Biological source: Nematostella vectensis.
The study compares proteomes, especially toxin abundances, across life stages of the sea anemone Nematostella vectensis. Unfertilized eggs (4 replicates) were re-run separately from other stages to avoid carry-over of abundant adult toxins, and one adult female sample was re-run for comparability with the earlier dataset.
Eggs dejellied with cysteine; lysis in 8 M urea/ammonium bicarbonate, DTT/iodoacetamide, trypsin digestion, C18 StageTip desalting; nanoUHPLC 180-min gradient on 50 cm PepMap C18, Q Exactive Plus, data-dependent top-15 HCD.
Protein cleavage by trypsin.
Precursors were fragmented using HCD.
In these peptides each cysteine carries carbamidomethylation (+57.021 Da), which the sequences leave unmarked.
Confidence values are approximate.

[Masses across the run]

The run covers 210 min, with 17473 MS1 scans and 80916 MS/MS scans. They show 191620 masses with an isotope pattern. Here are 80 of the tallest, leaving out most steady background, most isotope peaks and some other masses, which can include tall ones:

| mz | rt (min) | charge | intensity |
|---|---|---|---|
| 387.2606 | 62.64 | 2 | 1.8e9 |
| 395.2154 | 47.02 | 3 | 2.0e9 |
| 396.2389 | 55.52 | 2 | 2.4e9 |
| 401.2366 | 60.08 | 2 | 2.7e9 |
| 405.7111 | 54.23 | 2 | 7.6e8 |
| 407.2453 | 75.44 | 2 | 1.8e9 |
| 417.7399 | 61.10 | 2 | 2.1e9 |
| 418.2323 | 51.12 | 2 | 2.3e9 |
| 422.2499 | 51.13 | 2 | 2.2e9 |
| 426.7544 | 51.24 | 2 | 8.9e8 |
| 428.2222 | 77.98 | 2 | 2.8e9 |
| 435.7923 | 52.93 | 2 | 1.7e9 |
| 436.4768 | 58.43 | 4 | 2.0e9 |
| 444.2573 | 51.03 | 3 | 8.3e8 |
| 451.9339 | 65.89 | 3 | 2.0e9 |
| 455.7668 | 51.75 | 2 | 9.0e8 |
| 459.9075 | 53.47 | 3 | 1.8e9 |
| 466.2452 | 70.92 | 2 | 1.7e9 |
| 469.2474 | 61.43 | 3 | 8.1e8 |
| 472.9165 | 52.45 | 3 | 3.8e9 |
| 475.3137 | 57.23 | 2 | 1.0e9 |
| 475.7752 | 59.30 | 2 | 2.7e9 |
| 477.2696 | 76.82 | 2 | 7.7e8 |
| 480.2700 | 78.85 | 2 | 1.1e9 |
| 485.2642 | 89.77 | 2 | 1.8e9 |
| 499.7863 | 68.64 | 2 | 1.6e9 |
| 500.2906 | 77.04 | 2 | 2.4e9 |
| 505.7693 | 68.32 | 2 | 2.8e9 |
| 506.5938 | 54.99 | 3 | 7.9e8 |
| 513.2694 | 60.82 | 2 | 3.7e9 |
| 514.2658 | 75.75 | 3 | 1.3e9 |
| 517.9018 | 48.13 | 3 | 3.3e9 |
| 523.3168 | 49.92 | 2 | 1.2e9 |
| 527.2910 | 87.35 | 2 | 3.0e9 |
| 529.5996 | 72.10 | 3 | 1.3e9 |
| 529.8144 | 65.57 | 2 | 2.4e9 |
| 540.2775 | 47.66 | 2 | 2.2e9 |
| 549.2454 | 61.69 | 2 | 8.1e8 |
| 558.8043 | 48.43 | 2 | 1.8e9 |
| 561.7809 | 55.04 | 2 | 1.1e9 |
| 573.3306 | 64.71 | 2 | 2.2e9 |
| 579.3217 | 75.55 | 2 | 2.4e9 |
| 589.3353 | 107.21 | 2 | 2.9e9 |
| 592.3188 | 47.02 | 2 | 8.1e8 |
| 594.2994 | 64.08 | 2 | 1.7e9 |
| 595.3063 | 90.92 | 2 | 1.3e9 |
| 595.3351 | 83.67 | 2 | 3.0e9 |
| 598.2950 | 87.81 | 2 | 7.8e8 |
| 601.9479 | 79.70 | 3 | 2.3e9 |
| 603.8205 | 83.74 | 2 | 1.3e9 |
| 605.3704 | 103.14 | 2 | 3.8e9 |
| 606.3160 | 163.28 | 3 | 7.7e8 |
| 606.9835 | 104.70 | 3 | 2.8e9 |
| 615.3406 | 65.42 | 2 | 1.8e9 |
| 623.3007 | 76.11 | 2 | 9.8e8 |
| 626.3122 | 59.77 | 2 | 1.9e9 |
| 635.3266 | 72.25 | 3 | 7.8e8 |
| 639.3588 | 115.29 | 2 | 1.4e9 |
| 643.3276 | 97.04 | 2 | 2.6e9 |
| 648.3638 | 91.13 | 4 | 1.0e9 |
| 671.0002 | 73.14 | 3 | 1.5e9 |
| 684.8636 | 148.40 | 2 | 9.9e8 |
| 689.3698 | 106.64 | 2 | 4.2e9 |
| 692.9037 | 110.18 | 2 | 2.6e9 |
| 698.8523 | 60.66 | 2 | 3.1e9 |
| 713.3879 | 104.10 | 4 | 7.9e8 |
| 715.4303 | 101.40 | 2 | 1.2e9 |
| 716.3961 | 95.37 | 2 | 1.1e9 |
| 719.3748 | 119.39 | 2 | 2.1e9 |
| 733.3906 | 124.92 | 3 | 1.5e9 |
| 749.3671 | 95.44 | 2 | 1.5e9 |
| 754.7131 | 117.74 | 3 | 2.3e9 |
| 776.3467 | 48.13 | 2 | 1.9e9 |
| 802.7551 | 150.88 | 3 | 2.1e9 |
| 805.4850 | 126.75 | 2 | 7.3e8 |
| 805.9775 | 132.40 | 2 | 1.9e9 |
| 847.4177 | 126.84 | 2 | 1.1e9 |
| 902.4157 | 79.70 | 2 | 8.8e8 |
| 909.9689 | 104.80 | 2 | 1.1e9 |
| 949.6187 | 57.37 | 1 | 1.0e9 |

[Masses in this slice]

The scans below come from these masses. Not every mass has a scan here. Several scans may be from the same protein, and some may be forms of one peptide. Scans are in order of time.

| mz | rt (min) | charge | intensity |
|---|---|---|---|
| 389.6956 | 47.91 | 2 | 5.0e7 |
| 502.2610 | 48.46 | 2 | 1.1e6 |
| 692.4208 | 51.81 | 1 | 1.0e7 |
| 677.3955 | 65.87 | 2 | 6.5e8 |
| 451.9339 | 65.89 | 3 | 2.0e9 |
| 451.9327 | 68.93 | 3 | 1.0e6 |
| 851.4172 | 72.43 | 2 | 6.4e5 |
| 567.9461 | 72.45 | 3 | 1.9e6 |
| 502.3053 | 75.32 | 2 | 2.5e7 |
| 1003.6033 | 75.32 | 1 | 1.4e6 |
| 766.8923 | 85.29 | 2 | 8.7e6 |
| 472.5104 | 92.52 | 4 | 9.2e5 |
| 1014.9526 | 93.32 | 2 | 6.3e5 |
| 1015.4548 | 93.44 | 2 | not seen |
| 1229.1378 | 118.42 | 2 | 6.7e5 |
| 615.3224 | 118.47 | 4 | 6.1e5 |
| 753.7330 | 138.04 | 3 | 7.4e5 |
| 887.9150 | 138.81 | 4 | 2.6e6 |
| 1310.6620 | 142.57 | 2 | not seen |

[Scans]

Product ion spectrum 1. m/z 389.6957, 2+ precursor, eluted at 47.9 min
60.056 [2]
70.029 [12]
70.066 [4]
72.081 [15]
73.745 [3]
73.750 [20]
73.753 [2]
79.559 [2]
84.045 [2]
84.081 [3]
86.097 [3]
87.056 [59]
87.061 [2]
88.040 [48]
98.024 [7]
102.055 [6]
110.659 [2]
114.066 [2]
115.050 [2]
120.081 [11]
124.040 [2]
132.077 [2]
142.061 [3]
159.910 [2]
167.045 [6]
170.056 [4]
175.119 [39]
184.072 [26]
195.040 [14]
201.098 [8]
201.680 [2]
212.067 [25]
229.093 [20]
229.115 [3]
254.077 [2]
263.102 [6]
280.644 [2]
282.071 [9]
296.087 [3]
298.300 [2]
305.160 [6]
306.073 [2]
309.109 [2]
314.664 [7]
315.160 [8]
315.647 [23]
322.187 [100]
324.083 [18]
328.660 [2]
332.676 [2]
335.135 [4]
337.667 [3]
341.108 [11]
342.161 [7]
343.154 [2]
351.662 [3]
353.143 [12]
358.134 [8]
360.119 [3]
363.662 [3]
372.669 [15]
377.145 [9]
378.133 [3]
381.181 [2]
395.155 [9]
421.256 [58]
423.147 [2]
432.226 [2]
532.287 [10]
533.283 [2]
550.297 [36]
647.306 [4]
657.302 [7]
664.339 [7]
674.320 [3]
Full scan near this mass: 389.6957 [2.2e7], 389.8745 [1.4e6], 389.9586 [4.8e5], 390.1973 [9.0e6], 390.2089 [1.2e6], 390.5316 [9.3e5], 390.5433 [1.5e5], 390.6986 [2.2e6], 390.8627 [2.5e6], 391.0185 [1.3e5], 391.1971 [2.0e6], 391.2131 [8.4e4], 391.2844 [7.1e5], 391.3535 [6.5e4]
Putative IDs: none found

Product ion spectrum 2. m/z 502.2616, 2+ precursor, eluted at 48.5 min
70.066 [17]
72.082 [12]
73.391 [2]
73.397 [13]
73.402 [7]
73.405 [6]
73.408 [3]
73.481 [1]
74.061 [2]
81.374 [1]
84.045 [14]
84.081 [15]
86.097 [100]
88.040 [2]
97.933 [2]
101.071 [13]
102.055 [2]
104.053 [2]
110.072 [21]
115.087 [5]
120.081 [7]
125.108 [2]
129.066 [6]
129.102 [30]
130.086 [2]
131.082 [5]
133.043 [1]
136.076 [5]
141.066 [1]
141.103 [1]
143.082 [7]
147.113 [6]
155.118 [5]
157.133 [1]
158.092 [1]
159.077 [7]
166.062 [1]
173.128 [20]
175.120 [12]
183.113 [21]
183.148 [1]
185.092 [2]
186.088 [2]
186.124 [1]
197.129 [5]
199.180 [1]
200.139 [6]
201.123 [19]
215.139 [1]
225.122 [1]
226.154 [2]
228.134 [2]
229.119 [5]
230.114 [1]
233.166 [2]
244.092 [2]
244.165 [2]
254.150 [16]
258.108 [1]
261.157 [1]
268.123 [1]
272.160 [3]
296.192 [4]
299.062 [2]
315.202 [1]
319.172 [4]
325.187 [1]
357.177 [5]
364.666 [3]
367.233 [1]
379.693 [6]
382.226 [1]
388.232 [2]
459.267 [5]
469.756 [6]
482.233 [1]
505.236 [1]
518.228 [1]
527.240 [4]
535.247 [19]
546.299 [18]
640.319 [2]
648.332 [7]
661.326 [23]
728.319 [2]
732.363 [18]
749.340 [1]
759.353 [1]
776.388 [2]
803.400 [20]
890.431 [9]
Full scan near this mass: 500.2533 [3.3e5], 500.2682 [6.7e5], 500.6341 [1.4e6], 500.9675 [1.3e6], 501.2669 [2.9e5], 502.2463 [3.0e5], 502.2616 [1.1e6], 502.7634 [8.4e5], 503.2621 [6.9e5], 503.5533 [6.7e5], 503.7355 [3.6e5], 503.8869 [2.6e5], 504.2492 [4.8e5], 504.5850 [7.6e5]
Putative IDs:
- LSAADSANVR - high
Labelled peaks: 86.097: Imm-L/I, 661.326: y6+, 183.113: b2-H2O+, 173.128: a2+, 803.400: y8+, 201.123: b2+, 732.363: y7+, 546.299: y5+, 254.150: b3-H2O+, 72.082: Imm-V, 175.120: y1+, 890.431: y9+, 143.082: int AA, 159.077: int SA, 115.087: int AA-CO, 131.082: int SA-CO, 459.267: y4+, 272.160: b3+, 88.040: Imm-D, 244.165: a3+, 186.088: int AN, 388.232: y3+, 258.108: int AAD, 230.114: int SAA, 325.187: b4-H2O+, 158.092: y1-NH3+, 141.066: int SA-H2O

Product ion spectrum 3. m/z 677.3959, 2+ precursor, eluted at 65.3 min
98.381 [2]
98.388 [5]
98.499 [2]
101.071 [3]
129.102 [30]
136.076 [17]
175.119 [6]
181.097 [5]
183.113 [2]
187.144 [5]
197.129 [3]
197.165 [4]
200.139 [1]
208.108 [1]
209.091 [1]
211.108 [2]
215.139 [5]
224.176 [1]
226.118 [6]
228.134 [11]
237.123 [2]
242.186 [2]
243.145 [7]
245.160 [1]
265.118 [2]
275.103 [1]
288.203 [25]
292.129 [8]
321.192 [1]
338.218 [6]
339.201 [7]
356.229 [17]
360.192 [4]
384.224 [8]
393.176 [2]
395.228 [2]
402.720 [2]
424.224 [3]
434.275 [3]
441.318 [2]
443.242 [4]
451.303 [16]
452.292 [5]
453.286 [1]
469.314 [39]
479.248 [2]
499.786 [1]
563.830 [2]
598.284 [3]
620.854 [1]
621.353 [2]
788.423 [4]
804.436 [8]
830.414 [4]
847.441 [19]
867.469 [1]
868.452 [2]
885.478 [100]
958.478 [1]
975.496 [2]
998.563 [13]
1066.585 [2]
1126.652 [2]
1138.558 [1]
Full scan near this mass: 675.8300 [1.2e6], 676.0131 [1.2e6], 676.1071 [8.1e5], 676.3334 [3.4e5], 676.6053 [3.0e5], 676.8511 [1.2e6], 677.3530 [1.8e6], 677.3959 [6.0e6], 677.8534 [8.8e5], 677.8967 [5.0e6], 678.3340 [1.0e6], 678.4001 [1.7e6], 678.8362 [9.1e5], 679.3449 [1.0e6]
Putative IDs:
- INKLPGSLQDIR - medium
Labelled peaks: 885.478: y8+, 469.314: b4+, 288.203: y2+, 356.229: b3+, 451.303: b4-H2O+, 998.563: y9+, 228.134: b2+, 339.201: b3-NH3+, 243.145: int NK, 338.218: b3-H2O+, 175.119: y1+, 788.423: y7+, 443.242: y8++, 598.284: int PGSLQD, 101.071: Imm-Q, 441.318: a4+, 1126.652: y10+, 563.830: y10++, 1066.585: b10+, 868.452: y8-NH3+, 211.108: b2-NH3+, 242.186: int KL, 499.786: y9++, 200.139: a2+, 867.469: y8-H2O+, 620.854: y11++

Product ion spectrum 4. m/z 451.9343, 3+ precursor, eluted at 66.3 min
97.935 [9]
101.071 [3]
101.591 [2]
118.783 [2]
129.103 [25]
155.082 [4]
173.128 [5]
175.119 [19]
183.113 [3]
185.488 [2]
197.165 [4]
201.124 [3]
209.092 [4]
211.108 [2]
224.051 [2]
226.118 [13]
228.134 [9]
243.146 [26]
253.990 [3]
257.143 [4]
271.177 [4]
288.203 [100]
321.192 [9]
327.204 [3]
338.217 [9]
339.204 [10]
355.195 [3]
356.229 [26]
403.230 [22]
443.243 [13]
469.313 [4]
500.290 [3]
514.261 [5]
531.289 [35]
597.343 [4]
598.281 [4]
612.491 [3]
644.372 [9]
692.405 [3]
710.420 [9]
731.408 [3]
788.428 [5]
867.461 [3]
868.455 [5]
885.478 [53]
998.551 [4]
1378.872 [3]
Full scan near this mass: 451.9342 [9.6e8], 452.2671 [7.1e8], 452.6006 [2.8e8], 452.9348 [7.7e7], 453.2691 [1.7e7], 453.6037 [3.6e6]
Putative IDs:
- INKLPGSLQDIR - medium
Labelled peaks: 288.203: y2+, 885.478: y8+, 531.289: y4+, 356.229: b3+, 243.146: int NK, 403.230: y3+, 175.119: y1+, 443.243: y8++, 339.204: b3-NH3+, 338.217: b3-H2O+, 228.134: b2+, 644.372: y5+, 710.420: b7+, 173.128: int SL-CO, 514.261: y4-NH3+, 868.455: y8-NH3+, 788.428: y7+, 257.143: y4-H2O++, 271.177: y2-NH3+, 598.281: int PGSLQD, 155.082: int PG, 469.313: b4+, 731.408: y6+, 183.113: int SL-H2O, 692.405: b7-H2O+, 867.461: y8-H2O+, 201.124: int SL, 101.071: Imm-Q, 355.195: int LPGS, 211.108: b2-NH3+

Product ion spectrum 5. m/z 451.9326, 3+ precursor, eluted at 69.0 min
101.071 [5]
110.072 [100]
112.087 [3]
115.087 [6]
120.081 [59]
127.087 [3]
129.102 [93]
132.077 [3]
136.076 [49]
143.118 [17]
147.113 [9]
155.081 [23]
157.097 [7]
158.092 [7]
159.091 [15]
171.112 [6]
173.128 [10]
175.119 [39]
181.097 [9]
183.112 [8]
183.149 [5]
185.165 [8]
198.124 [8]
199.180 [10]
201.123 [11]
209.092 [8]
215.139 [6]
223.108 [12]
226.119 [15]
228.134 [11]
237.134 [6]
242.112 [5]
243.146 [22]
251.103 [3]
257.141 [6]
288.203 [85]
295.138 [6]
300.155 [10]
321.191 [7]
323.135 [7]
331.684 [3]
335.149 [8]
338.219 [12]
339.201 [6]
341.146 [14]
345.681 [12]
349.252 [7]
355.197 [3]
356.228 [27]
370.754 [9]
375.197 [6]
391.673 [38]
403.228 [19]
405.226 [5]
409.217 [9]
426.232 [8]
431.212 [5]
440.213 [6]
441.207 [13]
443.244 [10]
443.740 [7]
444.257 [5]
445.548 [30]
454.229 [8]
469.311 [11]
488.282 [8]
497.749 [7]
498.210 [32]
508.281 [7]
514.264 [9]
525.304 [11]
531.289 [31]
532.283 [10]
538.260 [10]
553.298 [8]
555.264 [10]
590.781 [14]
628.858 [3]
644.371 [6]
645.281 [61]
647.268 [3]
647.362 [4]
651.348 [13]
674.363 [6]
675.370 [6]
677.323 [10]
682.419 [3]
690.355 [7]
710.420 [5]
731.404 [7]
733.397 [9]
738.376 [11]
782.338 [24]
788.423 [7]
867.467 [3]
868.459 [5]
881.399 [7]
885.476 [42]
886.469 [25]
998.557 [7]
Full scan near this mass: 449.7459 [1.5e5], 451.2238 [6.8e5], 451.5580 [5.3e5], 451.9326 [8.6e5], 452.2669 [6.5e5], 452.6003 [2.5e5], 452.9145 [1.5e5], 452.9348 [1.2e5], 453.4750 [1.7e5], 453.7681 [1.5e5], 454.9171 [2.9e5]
Putative IDs:
- INKLPGSLQDIR - medium
Labelled peaks: 288.203: y2+, 885.476: y8+, 175.119: y1+, 531.289: y4+, 356.228: b3+, 403.228: y3+, 338.219: b3-H2O+, 228.134: b2+, 469.311: b4+, 443.244: y8++, 514.264: y4-NH3+, 788.423: y7+, 158.092: y1-NH3+, 998.557: y9+, 731.404: y6+, 339.201: b3-NH3+, 644.371: y5+, 257.141: y4-H2O++, 101.071: Imm-Q, 710.420: b7+, 868.459: y8-NH3+, 242.112: int PGS, 112.087: Imm-R-NH3, 682.419: a7+, 867.467: y8-H2O+, 355.197: int LPGS

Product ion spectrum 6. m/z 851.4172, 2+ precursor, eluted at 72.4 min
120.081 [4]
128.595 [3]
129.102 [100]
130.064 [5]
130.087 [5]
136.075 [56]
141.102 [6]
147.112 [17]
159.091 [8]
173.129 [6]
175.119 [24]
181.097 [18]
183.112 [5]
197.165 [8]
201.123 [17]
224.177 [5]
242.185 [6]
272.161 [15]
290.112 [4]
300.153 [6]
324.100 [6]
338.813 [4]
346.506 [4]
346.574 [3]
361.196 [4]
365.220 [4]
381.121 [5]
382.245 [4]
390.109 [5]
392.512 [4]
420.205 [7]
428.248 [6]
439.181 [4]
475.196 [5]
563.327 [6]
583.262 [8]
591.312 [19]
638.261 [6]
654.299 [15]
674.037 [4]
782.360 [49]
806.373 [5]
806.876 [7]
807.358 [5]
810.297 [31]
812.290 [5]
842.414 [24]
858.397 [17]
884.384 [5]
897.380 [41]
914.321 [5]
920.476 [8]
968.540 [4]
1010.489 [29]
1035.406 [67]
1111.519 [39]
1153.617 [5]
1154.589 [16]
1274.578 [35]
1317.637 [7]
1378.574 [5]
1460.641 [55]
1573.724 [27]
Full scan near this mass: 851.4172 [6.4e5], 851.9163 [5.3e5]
Putative IDs:
- KLGEYTIDQAYGGMR - high
Labelled peaks: 136.075: Imm-Y, 1460.641: y13+, 782.360: y7+, 897.380: y8+, 1111.519: y10+, 1274.578: y11+, 1573.724: y14+, 842.414: prec-H2O++, 175.119: y1+, 591.312: b5+, 654.299: y6+, 920.476: b8+, 583.262: y5+, 420.205: y4+, 242.185: b2+, 428.248: b4+, 300.153: int LGE, 224.177: b2-H2O+

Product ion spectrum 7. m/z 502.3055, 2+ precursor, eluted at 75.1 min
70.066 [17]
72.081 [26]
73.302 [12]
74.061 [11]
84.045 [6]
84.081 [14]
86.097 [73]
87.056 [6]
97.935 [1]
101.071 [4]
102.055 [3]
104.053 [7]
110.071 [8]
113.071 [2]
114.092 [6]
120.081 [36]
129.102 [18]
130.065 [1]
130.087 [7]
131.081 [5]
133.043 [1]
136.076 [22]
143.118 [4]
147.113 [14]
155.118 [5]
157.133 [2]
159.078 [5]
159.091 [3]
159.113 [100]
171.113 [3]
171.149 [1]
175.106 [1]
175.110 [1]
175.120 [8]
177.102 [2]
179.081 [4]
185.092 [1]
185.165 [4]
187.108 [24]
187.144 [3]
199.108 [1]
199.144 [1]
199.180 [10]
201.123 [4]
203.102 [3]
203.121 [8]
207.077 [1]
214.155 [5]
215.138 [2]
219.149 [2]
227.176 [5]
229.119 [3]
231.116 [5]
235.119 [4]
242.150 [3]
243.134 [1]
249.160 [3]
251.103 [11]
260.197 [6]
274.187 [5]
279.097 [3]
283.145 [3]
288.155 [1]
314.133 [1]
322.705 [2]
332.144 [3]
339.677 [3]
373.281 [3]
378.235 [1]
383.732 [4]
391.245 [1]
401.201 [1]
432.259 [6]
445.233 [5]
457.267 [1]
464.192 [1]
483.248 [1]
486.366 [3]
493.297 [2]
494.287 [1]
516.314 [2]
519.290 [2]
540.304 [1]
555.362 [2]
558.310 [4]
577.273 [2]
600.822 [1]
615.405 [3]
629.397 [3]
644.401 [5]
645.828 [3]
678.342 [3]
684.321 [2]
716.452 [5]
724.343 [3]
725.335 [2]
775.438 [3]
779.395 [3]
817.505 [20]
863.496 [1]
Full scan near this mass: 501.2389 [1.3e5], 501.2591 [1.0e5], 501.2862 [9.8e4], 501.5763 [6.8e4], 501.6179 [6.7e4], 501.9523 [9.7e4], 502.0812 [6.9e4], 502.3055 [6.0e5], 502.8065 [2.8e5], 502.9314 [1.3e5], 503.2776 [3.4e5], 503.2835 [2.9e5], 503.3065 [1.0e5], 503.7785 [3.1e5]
Putative IDs:
- SVTTELLIK - high
Labelled peaks: 159.113: a2+, 86.097: Imm-L/I, 72.081: Imm-V, 187.108: b2+, 817.505: y7+, 129.102: y1-H2O+, 84.081: Imm-K-NH3, 147.113: y1+, 74.061: Imm-T, 199.180: int LL-CO, 130.087: y1-NH3+, 260.197: y2+, 84.045: Imm-E-H2O, 716.452: y6+, 227.176: int LL, 201.123: int VT, 615.405: y5+, 373.281: y3+, 486.366: y4+, 203.102: int TT, 332.144: int TTE, 102.055: Imm-E, 493.297: prec-H2O++, 215.138: int EL-CO, 243.134: int EL, 314.133: int TTE-H2O, 288.155: b3+, 457.267: int TELL, 185.092: int TT-H2O, 175.106: int TT-CO

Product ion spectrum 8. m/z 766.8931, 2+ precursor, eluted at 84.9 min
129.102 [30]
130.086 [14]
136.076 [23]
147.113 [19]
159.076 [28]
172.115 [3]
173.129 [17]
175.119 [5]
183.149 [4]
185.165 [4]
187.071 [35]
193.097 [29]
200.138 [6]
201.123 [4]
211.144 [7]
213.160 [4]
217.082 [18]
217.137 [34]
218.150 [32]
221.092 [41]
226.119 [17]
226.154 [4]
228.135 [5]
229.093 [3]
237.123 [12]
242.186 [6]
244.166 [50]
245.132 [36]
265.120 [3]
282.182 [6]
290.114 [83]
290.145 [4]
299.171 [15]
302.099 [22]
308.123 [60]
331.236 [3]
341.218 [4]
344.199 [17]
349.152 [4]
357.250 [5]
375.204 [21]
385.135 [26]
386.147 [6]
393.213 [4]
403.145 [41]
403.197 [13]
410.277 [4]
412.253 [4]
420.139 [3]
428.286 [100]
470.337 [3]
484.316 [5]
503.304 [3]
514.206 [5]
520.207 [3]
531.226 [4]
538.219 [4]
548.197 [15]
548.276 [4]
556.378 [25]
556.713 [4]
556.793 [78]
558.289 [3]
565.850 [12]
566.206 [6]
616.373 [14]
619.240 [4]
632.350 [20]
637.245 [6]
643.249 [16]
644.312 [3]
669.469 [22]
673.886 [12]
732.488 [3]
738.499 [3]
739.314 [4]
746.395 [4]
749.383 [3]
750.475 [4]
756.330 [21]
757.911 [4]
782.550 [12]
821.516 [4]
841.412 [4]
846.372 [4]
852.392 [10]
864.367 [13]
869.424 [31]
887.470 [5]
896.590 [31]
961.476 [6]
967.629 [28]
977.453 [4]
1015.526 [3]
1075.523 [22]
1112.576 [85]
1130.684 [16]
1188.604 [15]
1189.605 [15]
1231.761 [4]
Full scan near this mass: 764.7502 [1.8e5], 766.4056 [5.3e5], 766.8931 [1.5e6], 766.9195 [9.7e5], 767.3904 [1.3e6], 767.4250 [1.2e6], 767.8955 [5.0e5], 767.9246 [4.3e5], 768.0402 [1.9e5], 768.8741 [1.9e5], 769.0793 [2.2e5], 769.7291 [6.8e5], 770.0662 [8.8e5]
Putative IDs:
- GYSIPQCQELLPK - high
Labelled peaks: 1112.576: y9+, 290.114: b3-H2O+, 556.793: y9++, 308.123: b3+, 244.166: y2+, 221.092: b2+, 129.102: y1-H2O+, 193.097: a2+, 136.076: Imm-Y, 756.330: int PQCQEL, 147.113: y1+, 643.249: int PQCQE, 130.086: y1-NH3+, 403.197: b4-H2O+, 386.147: int PQC, 514.206: int PQCQ, 357.250: y3+, 887.470: y7+, 548.276: y9-NH3++, 531.226: int CQEL, 226.154: y2-H2O+, 470.337: y4+, 1015.526: y8+

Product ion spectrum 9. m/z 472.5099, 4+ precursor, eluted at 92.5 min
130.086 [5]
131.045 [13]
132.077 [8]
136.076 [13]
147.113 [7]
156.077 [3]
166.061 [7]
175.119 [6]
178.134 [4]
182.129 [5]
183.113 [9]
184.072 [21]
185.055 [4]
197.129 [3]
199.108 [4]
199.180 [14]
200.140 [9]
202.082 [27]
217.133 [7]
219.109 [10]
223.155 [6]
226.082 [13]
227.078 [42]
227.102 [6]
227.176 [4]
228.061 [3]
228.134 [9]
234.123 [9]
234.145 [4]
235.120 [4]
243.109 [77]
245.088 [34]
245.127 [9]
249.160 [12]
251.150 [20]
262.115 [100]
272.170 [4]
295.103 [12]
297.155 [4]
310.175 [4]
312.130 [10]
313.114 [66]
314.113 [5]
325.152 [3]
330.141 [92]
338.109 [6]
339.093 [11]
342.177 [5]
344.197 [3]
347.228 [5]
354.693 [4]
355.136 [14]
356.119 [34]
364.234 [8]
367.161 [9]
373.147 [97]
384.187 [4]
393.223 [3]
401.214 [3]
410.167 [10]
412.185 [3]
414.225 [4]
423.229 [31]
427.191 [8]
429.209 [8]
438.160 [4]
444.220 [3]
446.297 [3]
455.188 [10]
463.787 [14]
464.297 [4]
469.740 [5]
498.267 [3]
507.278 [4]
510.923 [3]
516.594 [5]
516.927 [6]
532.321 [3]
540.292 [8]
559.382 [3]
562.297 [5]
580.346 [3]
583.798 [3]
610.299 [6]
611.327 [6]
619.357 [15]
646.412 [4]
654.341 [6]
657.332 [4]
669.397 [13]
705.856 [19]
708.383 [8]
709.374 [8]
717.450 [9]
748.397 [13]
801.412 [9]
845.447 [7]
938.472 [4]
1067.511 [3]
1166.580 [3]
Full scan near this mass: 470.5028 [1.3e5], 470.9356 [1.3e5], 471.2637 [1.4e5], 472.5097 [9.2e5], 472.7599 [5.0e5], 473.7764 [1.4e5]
Putative IDs:
- IILHPFVEHFFSTTAK - fairly high
Labelled peaks: 705.856: y12++, 199.180: a2+, 200.140: y2-H2O+, 801.412: y7+, 147.113: y1+, 654.341: y6+, 516.927: y13+++ isotope, 130.086: y1-NH3+, 469.740: y8++, 516.594: y13+++, 507.278: y5+, 657.332: y11++, 938.472: y8+, 227.176: b2+, 583.798: y10++, 401.214: y7++, 1166.580: y10+, 1067.511: y9+

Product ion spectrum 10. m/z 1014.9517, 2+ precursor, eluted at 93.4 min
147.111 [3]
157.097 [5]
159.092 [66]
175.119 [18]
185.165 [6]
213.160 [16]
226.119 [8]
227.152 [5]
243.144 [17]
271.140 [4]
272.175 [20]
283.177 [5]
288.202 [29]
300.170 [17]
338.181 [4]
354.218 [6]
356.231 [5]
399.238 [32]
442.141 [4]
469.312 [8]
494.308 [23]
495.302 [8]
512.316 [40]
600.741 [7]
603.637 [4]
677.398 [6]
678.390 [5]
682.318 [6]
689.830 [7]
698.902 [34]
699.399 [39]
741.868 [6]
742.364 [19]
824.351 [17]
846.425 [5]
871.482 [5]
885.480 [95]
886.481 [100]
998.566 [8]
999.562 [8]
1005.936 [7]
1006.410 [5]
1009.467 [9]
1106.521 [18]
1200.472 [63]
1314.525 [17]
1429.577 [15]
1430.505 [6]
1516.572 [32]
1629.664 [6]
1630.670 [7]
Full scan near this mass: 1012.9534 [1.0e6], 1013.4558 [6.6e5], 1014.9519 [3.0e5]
Putative IDs:
- VLWLSDNPCCTTENYR selected as M+1 - high
Labelled peaks: 159.092: Imm-W, 1200.472: y9+, 512.316: b4+, 1516.572: y12+, 399.238: b3+, 494.308: b4-H2O+, 175.119: y1+, 1314.525: y10+, 213.160: b2+, 1630.670: y13+ isotope, 600.741: y9++, 1005.936: prec-NH3++, 185.165: a2+, 1629.664: y13+, 682.318: y5+, 338.181: y2+

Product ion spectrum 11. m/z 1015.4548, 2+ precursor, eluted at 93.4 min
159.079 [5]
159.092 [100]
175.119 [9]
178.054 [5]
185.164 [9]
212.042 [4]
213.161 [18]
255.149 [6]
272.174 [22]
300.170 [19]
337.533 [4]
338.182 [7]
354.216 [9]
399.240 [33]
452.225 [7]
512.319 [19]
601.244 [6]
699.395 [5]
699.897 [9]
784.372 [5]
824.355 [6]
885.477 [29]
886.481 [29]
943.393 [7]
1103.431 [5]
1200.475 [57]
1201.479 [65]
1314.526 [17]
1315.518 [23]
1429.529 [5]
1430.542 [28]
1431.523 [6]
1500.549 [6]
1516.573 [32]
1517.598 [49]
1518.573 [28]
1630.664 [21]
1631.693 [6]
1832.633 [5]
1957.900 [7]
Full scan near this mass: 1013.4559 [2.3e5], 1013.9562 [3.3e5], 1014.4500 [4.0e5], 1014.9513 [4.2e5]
Putative IDs:
- VLWLSDNPCCTTENYR selected as M+2 - high
Labelled peaks: 159.092: Imm-W, 1201.479: y9+ isotope, 1200.475: y9+, 399.240: b3+, 1516.573: y12+, 1430.542: y11+ isotope, 272.174: int LW-CO, 512.319: b4+, 300.170: int LW, 213.161: b2+, 1314.526: y10+, 175.119: y1+, 185.164: a2+, 452.225: y3+, 943.393: y7+, 338.182: y2+, 1429.529: y11+, 1103.431: y8+

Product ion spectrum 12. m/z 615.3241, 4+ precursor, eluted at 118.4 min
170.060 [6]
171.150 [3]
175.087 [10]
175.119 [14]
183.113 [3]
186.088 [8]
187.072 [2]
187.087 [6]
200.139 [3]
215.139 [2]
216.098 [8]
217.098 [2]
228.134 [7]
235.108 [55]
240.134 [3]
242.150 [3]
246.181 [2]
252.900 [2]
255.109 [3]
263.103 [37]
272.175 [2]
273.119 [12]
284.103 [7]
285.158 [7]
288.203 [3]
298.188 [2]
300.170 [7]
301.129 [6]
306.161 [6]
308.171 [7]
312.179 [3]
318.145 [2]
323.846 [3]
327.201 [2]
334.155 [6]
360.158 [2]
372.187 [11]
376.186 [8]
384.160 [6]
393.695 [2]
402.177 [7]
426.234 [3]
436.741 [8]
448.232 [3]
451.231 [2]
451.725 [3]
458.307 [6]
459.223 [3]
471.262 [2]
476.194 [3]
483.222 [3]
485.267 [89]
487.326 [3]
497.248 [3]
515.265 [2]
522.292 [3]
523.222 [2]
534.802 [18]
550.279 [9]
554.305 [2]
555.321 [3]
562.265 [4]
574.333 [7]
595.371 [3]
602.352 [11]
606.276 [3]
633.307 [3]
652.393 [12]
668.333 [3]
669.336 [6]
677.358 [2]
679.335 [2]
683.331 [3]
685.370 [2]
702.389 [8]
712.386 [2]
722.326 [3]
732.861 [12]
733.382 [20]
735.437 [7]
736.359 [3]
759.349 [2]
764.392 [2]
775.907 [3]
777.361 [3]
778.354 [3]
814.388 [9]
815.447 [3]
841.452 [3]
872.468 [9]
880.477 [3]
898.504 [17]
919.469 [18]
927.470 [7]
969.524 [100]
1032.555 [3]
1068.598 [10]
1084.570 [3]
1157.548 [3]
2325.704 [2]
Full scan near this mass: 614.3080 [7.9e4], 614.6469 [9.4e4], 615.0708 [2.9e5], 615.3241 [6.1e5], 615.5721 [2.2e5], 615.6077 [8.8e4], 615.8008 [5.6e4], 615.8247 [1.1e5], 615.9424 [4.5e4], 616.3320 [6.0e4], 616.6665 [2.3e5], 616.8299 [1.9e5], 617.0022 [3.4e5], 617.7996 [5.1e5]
Putative IDs:
- DFIWNTLQSGQVVPGYGHAVLR selected as M+1 - fairly high
- DFIWNTLQSGQ(+0.98)VVPGYGHAVLR - very low
Labelled peaks (best match): 969.524: y9+, 485.267: y9++, 235.108: a2+, 263.103: b2+, 534.802: y10++, 175.119: y1+, 273.119: int QSG, 652.393: y6+, 372.187: int SGQV, 1068.598: y10+, 872.468: y8+, 216.098: int NT, 436.741: y8++, 376.186: b3+, 186.088: int GQ, 402.177: int WNT, 228.134: int QV, 285.158: int GQV, 308.171: int HAV, 300.170: int IW, 301.129: int WN, 458.307: y4+, 562.265: b4+, 815.447: y7+, 775.907: y15-NH3++, 777.361: b6+, 323.846: y9+++, 1032.555: y19-H2O++, 242.150: int LQ, 200.139: int QV-CO, 288.203: y2+, 595.371: y5+, 255.109: int QSG-H2O, 318.145: int PGY, 272.175: int IW-CO, 215.139: int TL, 515.265: int IWNT, 327.201: int QVV, 298.188: y5++, 759.349: b6-H2O+, 217.098: int NT isotope

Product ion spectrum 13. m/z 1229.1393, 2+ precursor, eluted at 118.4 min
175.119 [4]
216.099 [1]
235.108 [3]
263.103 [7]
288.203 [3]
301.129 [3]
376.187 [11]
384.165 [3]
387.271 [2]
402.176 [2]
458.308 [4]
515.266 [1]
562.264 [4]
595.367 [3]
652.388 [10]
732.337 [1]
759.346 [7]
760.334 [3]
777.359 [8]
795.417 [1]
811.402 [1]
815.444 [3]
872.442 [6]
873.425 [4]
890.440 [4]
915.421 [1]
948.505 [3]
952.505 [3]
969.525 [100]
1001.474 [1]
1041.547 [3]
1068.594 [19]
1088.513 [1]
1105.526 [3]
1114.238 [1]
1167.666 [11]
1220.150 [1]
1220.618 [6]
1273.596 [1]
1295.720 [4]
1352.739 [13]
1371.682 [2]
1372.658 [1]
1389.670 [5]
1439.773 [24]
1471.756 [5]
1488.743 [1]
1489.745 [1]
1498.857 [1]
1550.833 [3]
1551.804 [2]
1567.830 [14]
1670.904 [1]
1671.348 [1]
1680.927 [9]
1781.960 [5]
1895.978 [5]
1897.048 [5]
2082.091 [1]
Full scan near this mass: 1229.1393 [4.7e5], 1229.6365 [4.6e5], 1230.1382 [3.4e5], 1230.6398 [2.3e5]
Putative IDs:
- DFIWNTLQSGQVVPGYGHAVLR - high
Labelled peaks: 969.525: y9+, 1439.773: y14+, 1068.594: y10+, 1567.830: y15+, 1352.739: y13+, 1167.666: y11+, 376.187: b3+, 652.388: y6+, 1680.927: y16+, 777.359: b6+, 263.103: b2+, 759.346: b6-H2O+, 1220.618: prec-NH3++, 1389.670: b12+, 1781.960: y17+, 175.119: y1+, 562.264: b4+, 458.308: y4+, 890.440: b7+, 1295.720: y12+, 760.334: b6-NH3+, 288.203: y2+, 948.505: y18++, 301.129: int WN, 1041.547: y19++, 595.367: y5+, 952.505: y9-NH3+, 1105.526: b9+, 384.165: int WNT-H2O, 815.444: y7+, 235.108: a2+, 387.271: y3+, 402.176: int WNT, 1371.682: b12-H2O+, 1001.474: b8-NH3+, 1372.658: b12-NH3+, 1489.745: b13+ isotope, 2082.091: y19+, 1273.596: b11-NH3+, 1088.513: b9-NH3+, 216.099: int NT, 1488.743: b13+

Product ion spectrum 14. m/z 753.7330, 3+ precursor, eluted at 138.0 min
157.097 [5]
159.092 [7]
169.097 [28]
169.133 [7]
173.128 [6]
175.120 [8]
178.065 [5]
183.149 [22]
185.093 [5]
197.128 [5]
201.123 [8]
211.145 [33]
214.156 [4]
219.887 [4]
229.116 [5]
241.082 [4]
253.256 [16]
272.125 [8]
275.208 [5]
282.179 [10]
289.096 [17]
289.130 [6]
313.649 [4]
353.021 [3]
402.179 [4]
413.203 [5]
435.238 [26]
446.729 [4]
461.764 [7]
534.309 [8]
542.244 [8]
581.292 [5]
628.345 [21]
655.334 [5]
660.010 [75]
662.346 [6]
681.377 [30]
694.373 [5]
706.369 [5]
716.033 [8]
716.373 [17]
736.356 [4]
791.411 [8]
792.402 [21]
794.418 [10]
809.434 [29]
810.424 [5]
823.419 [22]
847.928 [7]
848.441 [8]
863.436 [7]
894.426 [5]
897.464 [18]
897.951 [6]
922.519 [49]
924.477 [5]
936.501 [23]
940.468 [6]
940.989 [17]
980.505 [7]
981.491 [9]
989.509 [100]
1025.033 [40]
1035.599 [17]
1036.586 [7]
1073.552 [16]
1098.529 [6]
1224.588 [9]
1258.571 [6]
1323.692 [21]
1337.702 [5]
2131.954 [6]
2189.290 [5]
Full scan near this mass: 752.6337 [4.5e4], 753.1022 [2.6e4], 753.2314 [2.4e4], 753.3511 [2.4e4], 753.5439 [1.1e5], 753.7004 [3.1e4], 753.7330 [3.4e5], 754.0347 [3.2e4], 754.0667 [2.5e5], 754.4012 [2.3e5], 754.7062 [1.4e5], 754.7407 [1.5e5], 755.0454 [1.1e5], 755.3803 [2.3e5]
Putative IDs:
- IPAPSVEEICQILQFVCKK - high
Labelled peaks: 989.509: y16++, 660.010: y16+++, 922.519: y7+, 1025.033: y17++, 211.145: b2+, 681.377: y5+, 809.434: y6+, 169.097: int PA, 435.238: y3+, 936.501: b9+, 183.149: a2+, 823.419: b8+, 792.402: y6-NH3+, 1323.692: y10+, 897.464: y14++, 289.096: int CQ, 1035.599: y8+, 940.989: y15++, 1073.552: y18++, 282.179: b3+, 1224.588: b11+, 201.123: int VE-CO, 534.309: y4+, 542.244: int PSVEE, 461.764: y7++, 980.505: y16-H2O++, 847.928: y13++, 662.346: y10++, 655.334: int PSVEEI, 185.093: int PS, 694.373: b7+, 157.097: int PS-CO, 229.116: int VE, 413.203: int PSVE, 275.208: y2+, 581.292: int PAPSVE, 402.179: int ICQ

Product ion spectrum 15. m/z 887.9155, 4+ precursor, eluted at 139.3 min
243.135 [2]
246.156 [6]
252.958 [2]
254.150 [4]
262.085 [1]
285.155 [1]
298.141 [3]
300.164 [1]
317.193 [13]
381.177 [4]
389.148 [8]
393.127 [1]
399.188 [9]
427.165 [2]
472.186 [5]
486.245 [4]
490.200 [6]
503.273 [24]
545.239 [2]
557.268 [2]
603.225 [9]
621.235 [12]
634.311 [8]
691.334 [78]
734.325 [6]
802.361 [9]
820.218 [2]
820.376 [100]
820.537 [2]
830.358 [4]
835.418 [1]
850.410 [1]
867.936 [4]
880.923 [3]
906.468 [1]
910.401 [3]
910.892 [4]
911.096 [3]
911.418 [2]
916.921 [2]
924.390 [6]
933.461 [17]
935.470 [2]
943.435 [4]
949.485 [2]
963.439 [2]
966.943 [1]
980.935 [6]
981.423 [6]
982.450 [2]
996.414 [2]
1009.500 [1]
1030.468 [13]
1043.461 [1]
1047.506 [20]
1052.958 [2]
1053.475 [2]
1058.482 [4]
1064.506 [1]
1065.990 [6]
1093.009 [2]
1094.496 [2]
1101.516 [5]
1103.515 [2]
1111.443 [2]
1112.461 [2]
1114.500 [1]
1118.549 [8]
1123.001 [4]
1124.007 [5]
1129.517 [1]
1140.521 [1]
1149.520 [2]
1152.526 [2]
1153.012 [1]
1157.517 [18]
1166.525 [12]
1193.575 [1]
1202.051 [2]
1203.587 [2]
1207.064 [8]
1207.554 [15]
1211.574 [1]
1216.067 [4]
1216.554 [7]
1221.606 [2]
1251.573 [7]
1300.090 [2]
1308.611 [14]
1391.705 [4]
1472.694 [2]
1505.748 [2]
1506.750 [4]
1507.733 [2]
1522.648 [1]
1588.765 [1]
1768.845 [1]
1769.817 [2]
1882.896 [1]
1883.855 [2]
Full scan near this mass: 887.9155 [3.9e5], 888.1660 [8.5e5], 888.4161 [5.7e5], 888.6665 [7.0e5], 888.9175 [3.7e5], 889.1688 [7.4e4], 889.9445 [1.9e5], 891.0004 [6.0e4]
Putative IDs:
- DLCTTIDFDPDKAM(+15.99)GHIVAGGTVANIEGMWAAR - very low
Labelled peaks: 820.376: y7+, 691.334: y6+, 503.273: y4+, 1047.506: y9+, 1157.517: b22-H2O++, 933.461: y8+, 1207.554: b23-NH3++, 1308.611: b25++, 317.193: y3+, 1030.468: y9-NH3+, 1166.525: b22++, 802.361: y7-H2O+, 634.311: y5+, 389.148: b3+, 1207.064: b23-H2O++, 1118.549: y10+, 1251.573: b24++, 490.200: b4+, 246.156: y2+, 1101.516: y10-NH3+, 472.186: b4-H2O+, 486.245: y4-NH3+, 1216.067: b23++, 243.135: int IE, 1300.090: b25-NH3++, 262.085: int CT, 285.155: int VAN, 300.164: y3-NH3+

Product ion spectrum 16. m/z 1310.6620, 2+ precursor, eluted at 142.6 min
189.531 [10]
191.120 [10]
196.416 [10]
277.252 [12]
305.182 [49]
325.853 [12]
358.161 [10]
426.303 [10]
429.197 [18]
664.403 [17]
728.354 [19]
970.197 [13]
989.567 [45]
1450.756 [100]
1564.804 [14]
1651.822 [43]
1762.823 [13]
Putative IDs:
- IWLDEALQSNPSNYPDIFLVGTK - fairly high
Labelled peaks: 1450.756: y13+, 305.182: y3+, 989.567: y9+, 1651.822: y15+, 728.354: b6+, 429.197: int LDEA, 664.403: y6+, 1564.804: y14+, 358.161: int LDE

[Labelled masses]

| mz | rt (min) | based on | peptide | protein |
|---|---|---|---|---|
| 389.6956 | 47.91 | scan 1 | unknown | - |
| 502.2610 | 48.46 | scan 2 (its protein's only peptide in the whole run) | LSAADSANVR | Uncharacterized protein (A7S9M0) (rests on one peptide) |
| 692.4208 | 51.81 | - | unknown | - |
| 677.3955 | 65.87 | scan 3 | INKLPGSLQDIR (uncertain) | - |
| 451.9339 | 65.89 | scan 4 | INKLPGSLQDIR (uncertain) | - |
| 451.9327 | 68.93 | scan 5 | INKLPGSLQDIR (uncertain) | - |
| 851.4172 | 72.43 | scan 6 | KLGEYTIDQAYGGMR | Citrate synthase (A7RI62) |
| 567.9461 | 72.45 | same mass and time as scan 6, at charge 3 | KLGEYTIDQAYGGMR | Citrate synthase (A7RI62) |
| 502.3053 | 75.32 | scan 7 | SVTTELLIK | Citrate synthase (A7RI62) |
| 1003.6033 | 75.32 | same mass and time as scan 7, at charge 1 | SVTTELLIK | Citrate synthase (A7RI62) |
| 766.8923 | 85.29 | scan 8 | GYSIPQCQELLPK | Citrate synthase (A7RI62) |
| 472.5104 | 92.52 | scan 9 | IILHPFVEHFFSTTAK | JmjC domain-containing protein (A7RJB5) |
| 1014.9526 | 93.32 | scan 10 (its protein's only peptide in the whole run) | VLWLSDNPCCTTENYR selected as M+1 | Uncharacterized protein (A7RRY6) (rests on one peptide) |
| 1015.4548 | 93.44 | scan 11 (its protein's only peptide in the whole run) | VLWLSDNPCCTTENYR selected as M+2 | Uncharacterized protein (A7RRY6) (rests on one peptide) |
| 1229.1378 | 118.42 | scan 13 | DFIWNTLQSGQVVPGYGHAVLR | Citrate synthase (A7RI62) |
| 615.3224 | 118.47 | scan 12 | DFIWNTLQSGQVVPGYGHAVLR selected as M+1 | Citrate synthase (A7RI62) |
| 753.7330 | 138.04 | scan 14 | IPAPSVEEICQILQFVCKK | Replication factor C subunit 3 (A7S695) |
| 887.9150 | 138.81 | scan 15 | DLCTTIDFDPDKAM(+15.99)GHIVAGGTVANIEGMWAAR (only a guess) | - |
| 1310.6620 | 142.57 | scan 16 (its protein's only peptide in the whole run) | IWLDEALQSNPSNYPDIFLVGTK | Ras-related protein Rab-36 (A7RWL5) (rests on one peptide) |

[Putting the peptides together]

- Scans 6, 7, 8, 12 and 13: 4 peptides of Citrate synthase (NEMVEDRAFT_v1g82156, A7RI62). These scans cover residues 28-42, 64-76, 298-319 and 419-427 of its 431 residues.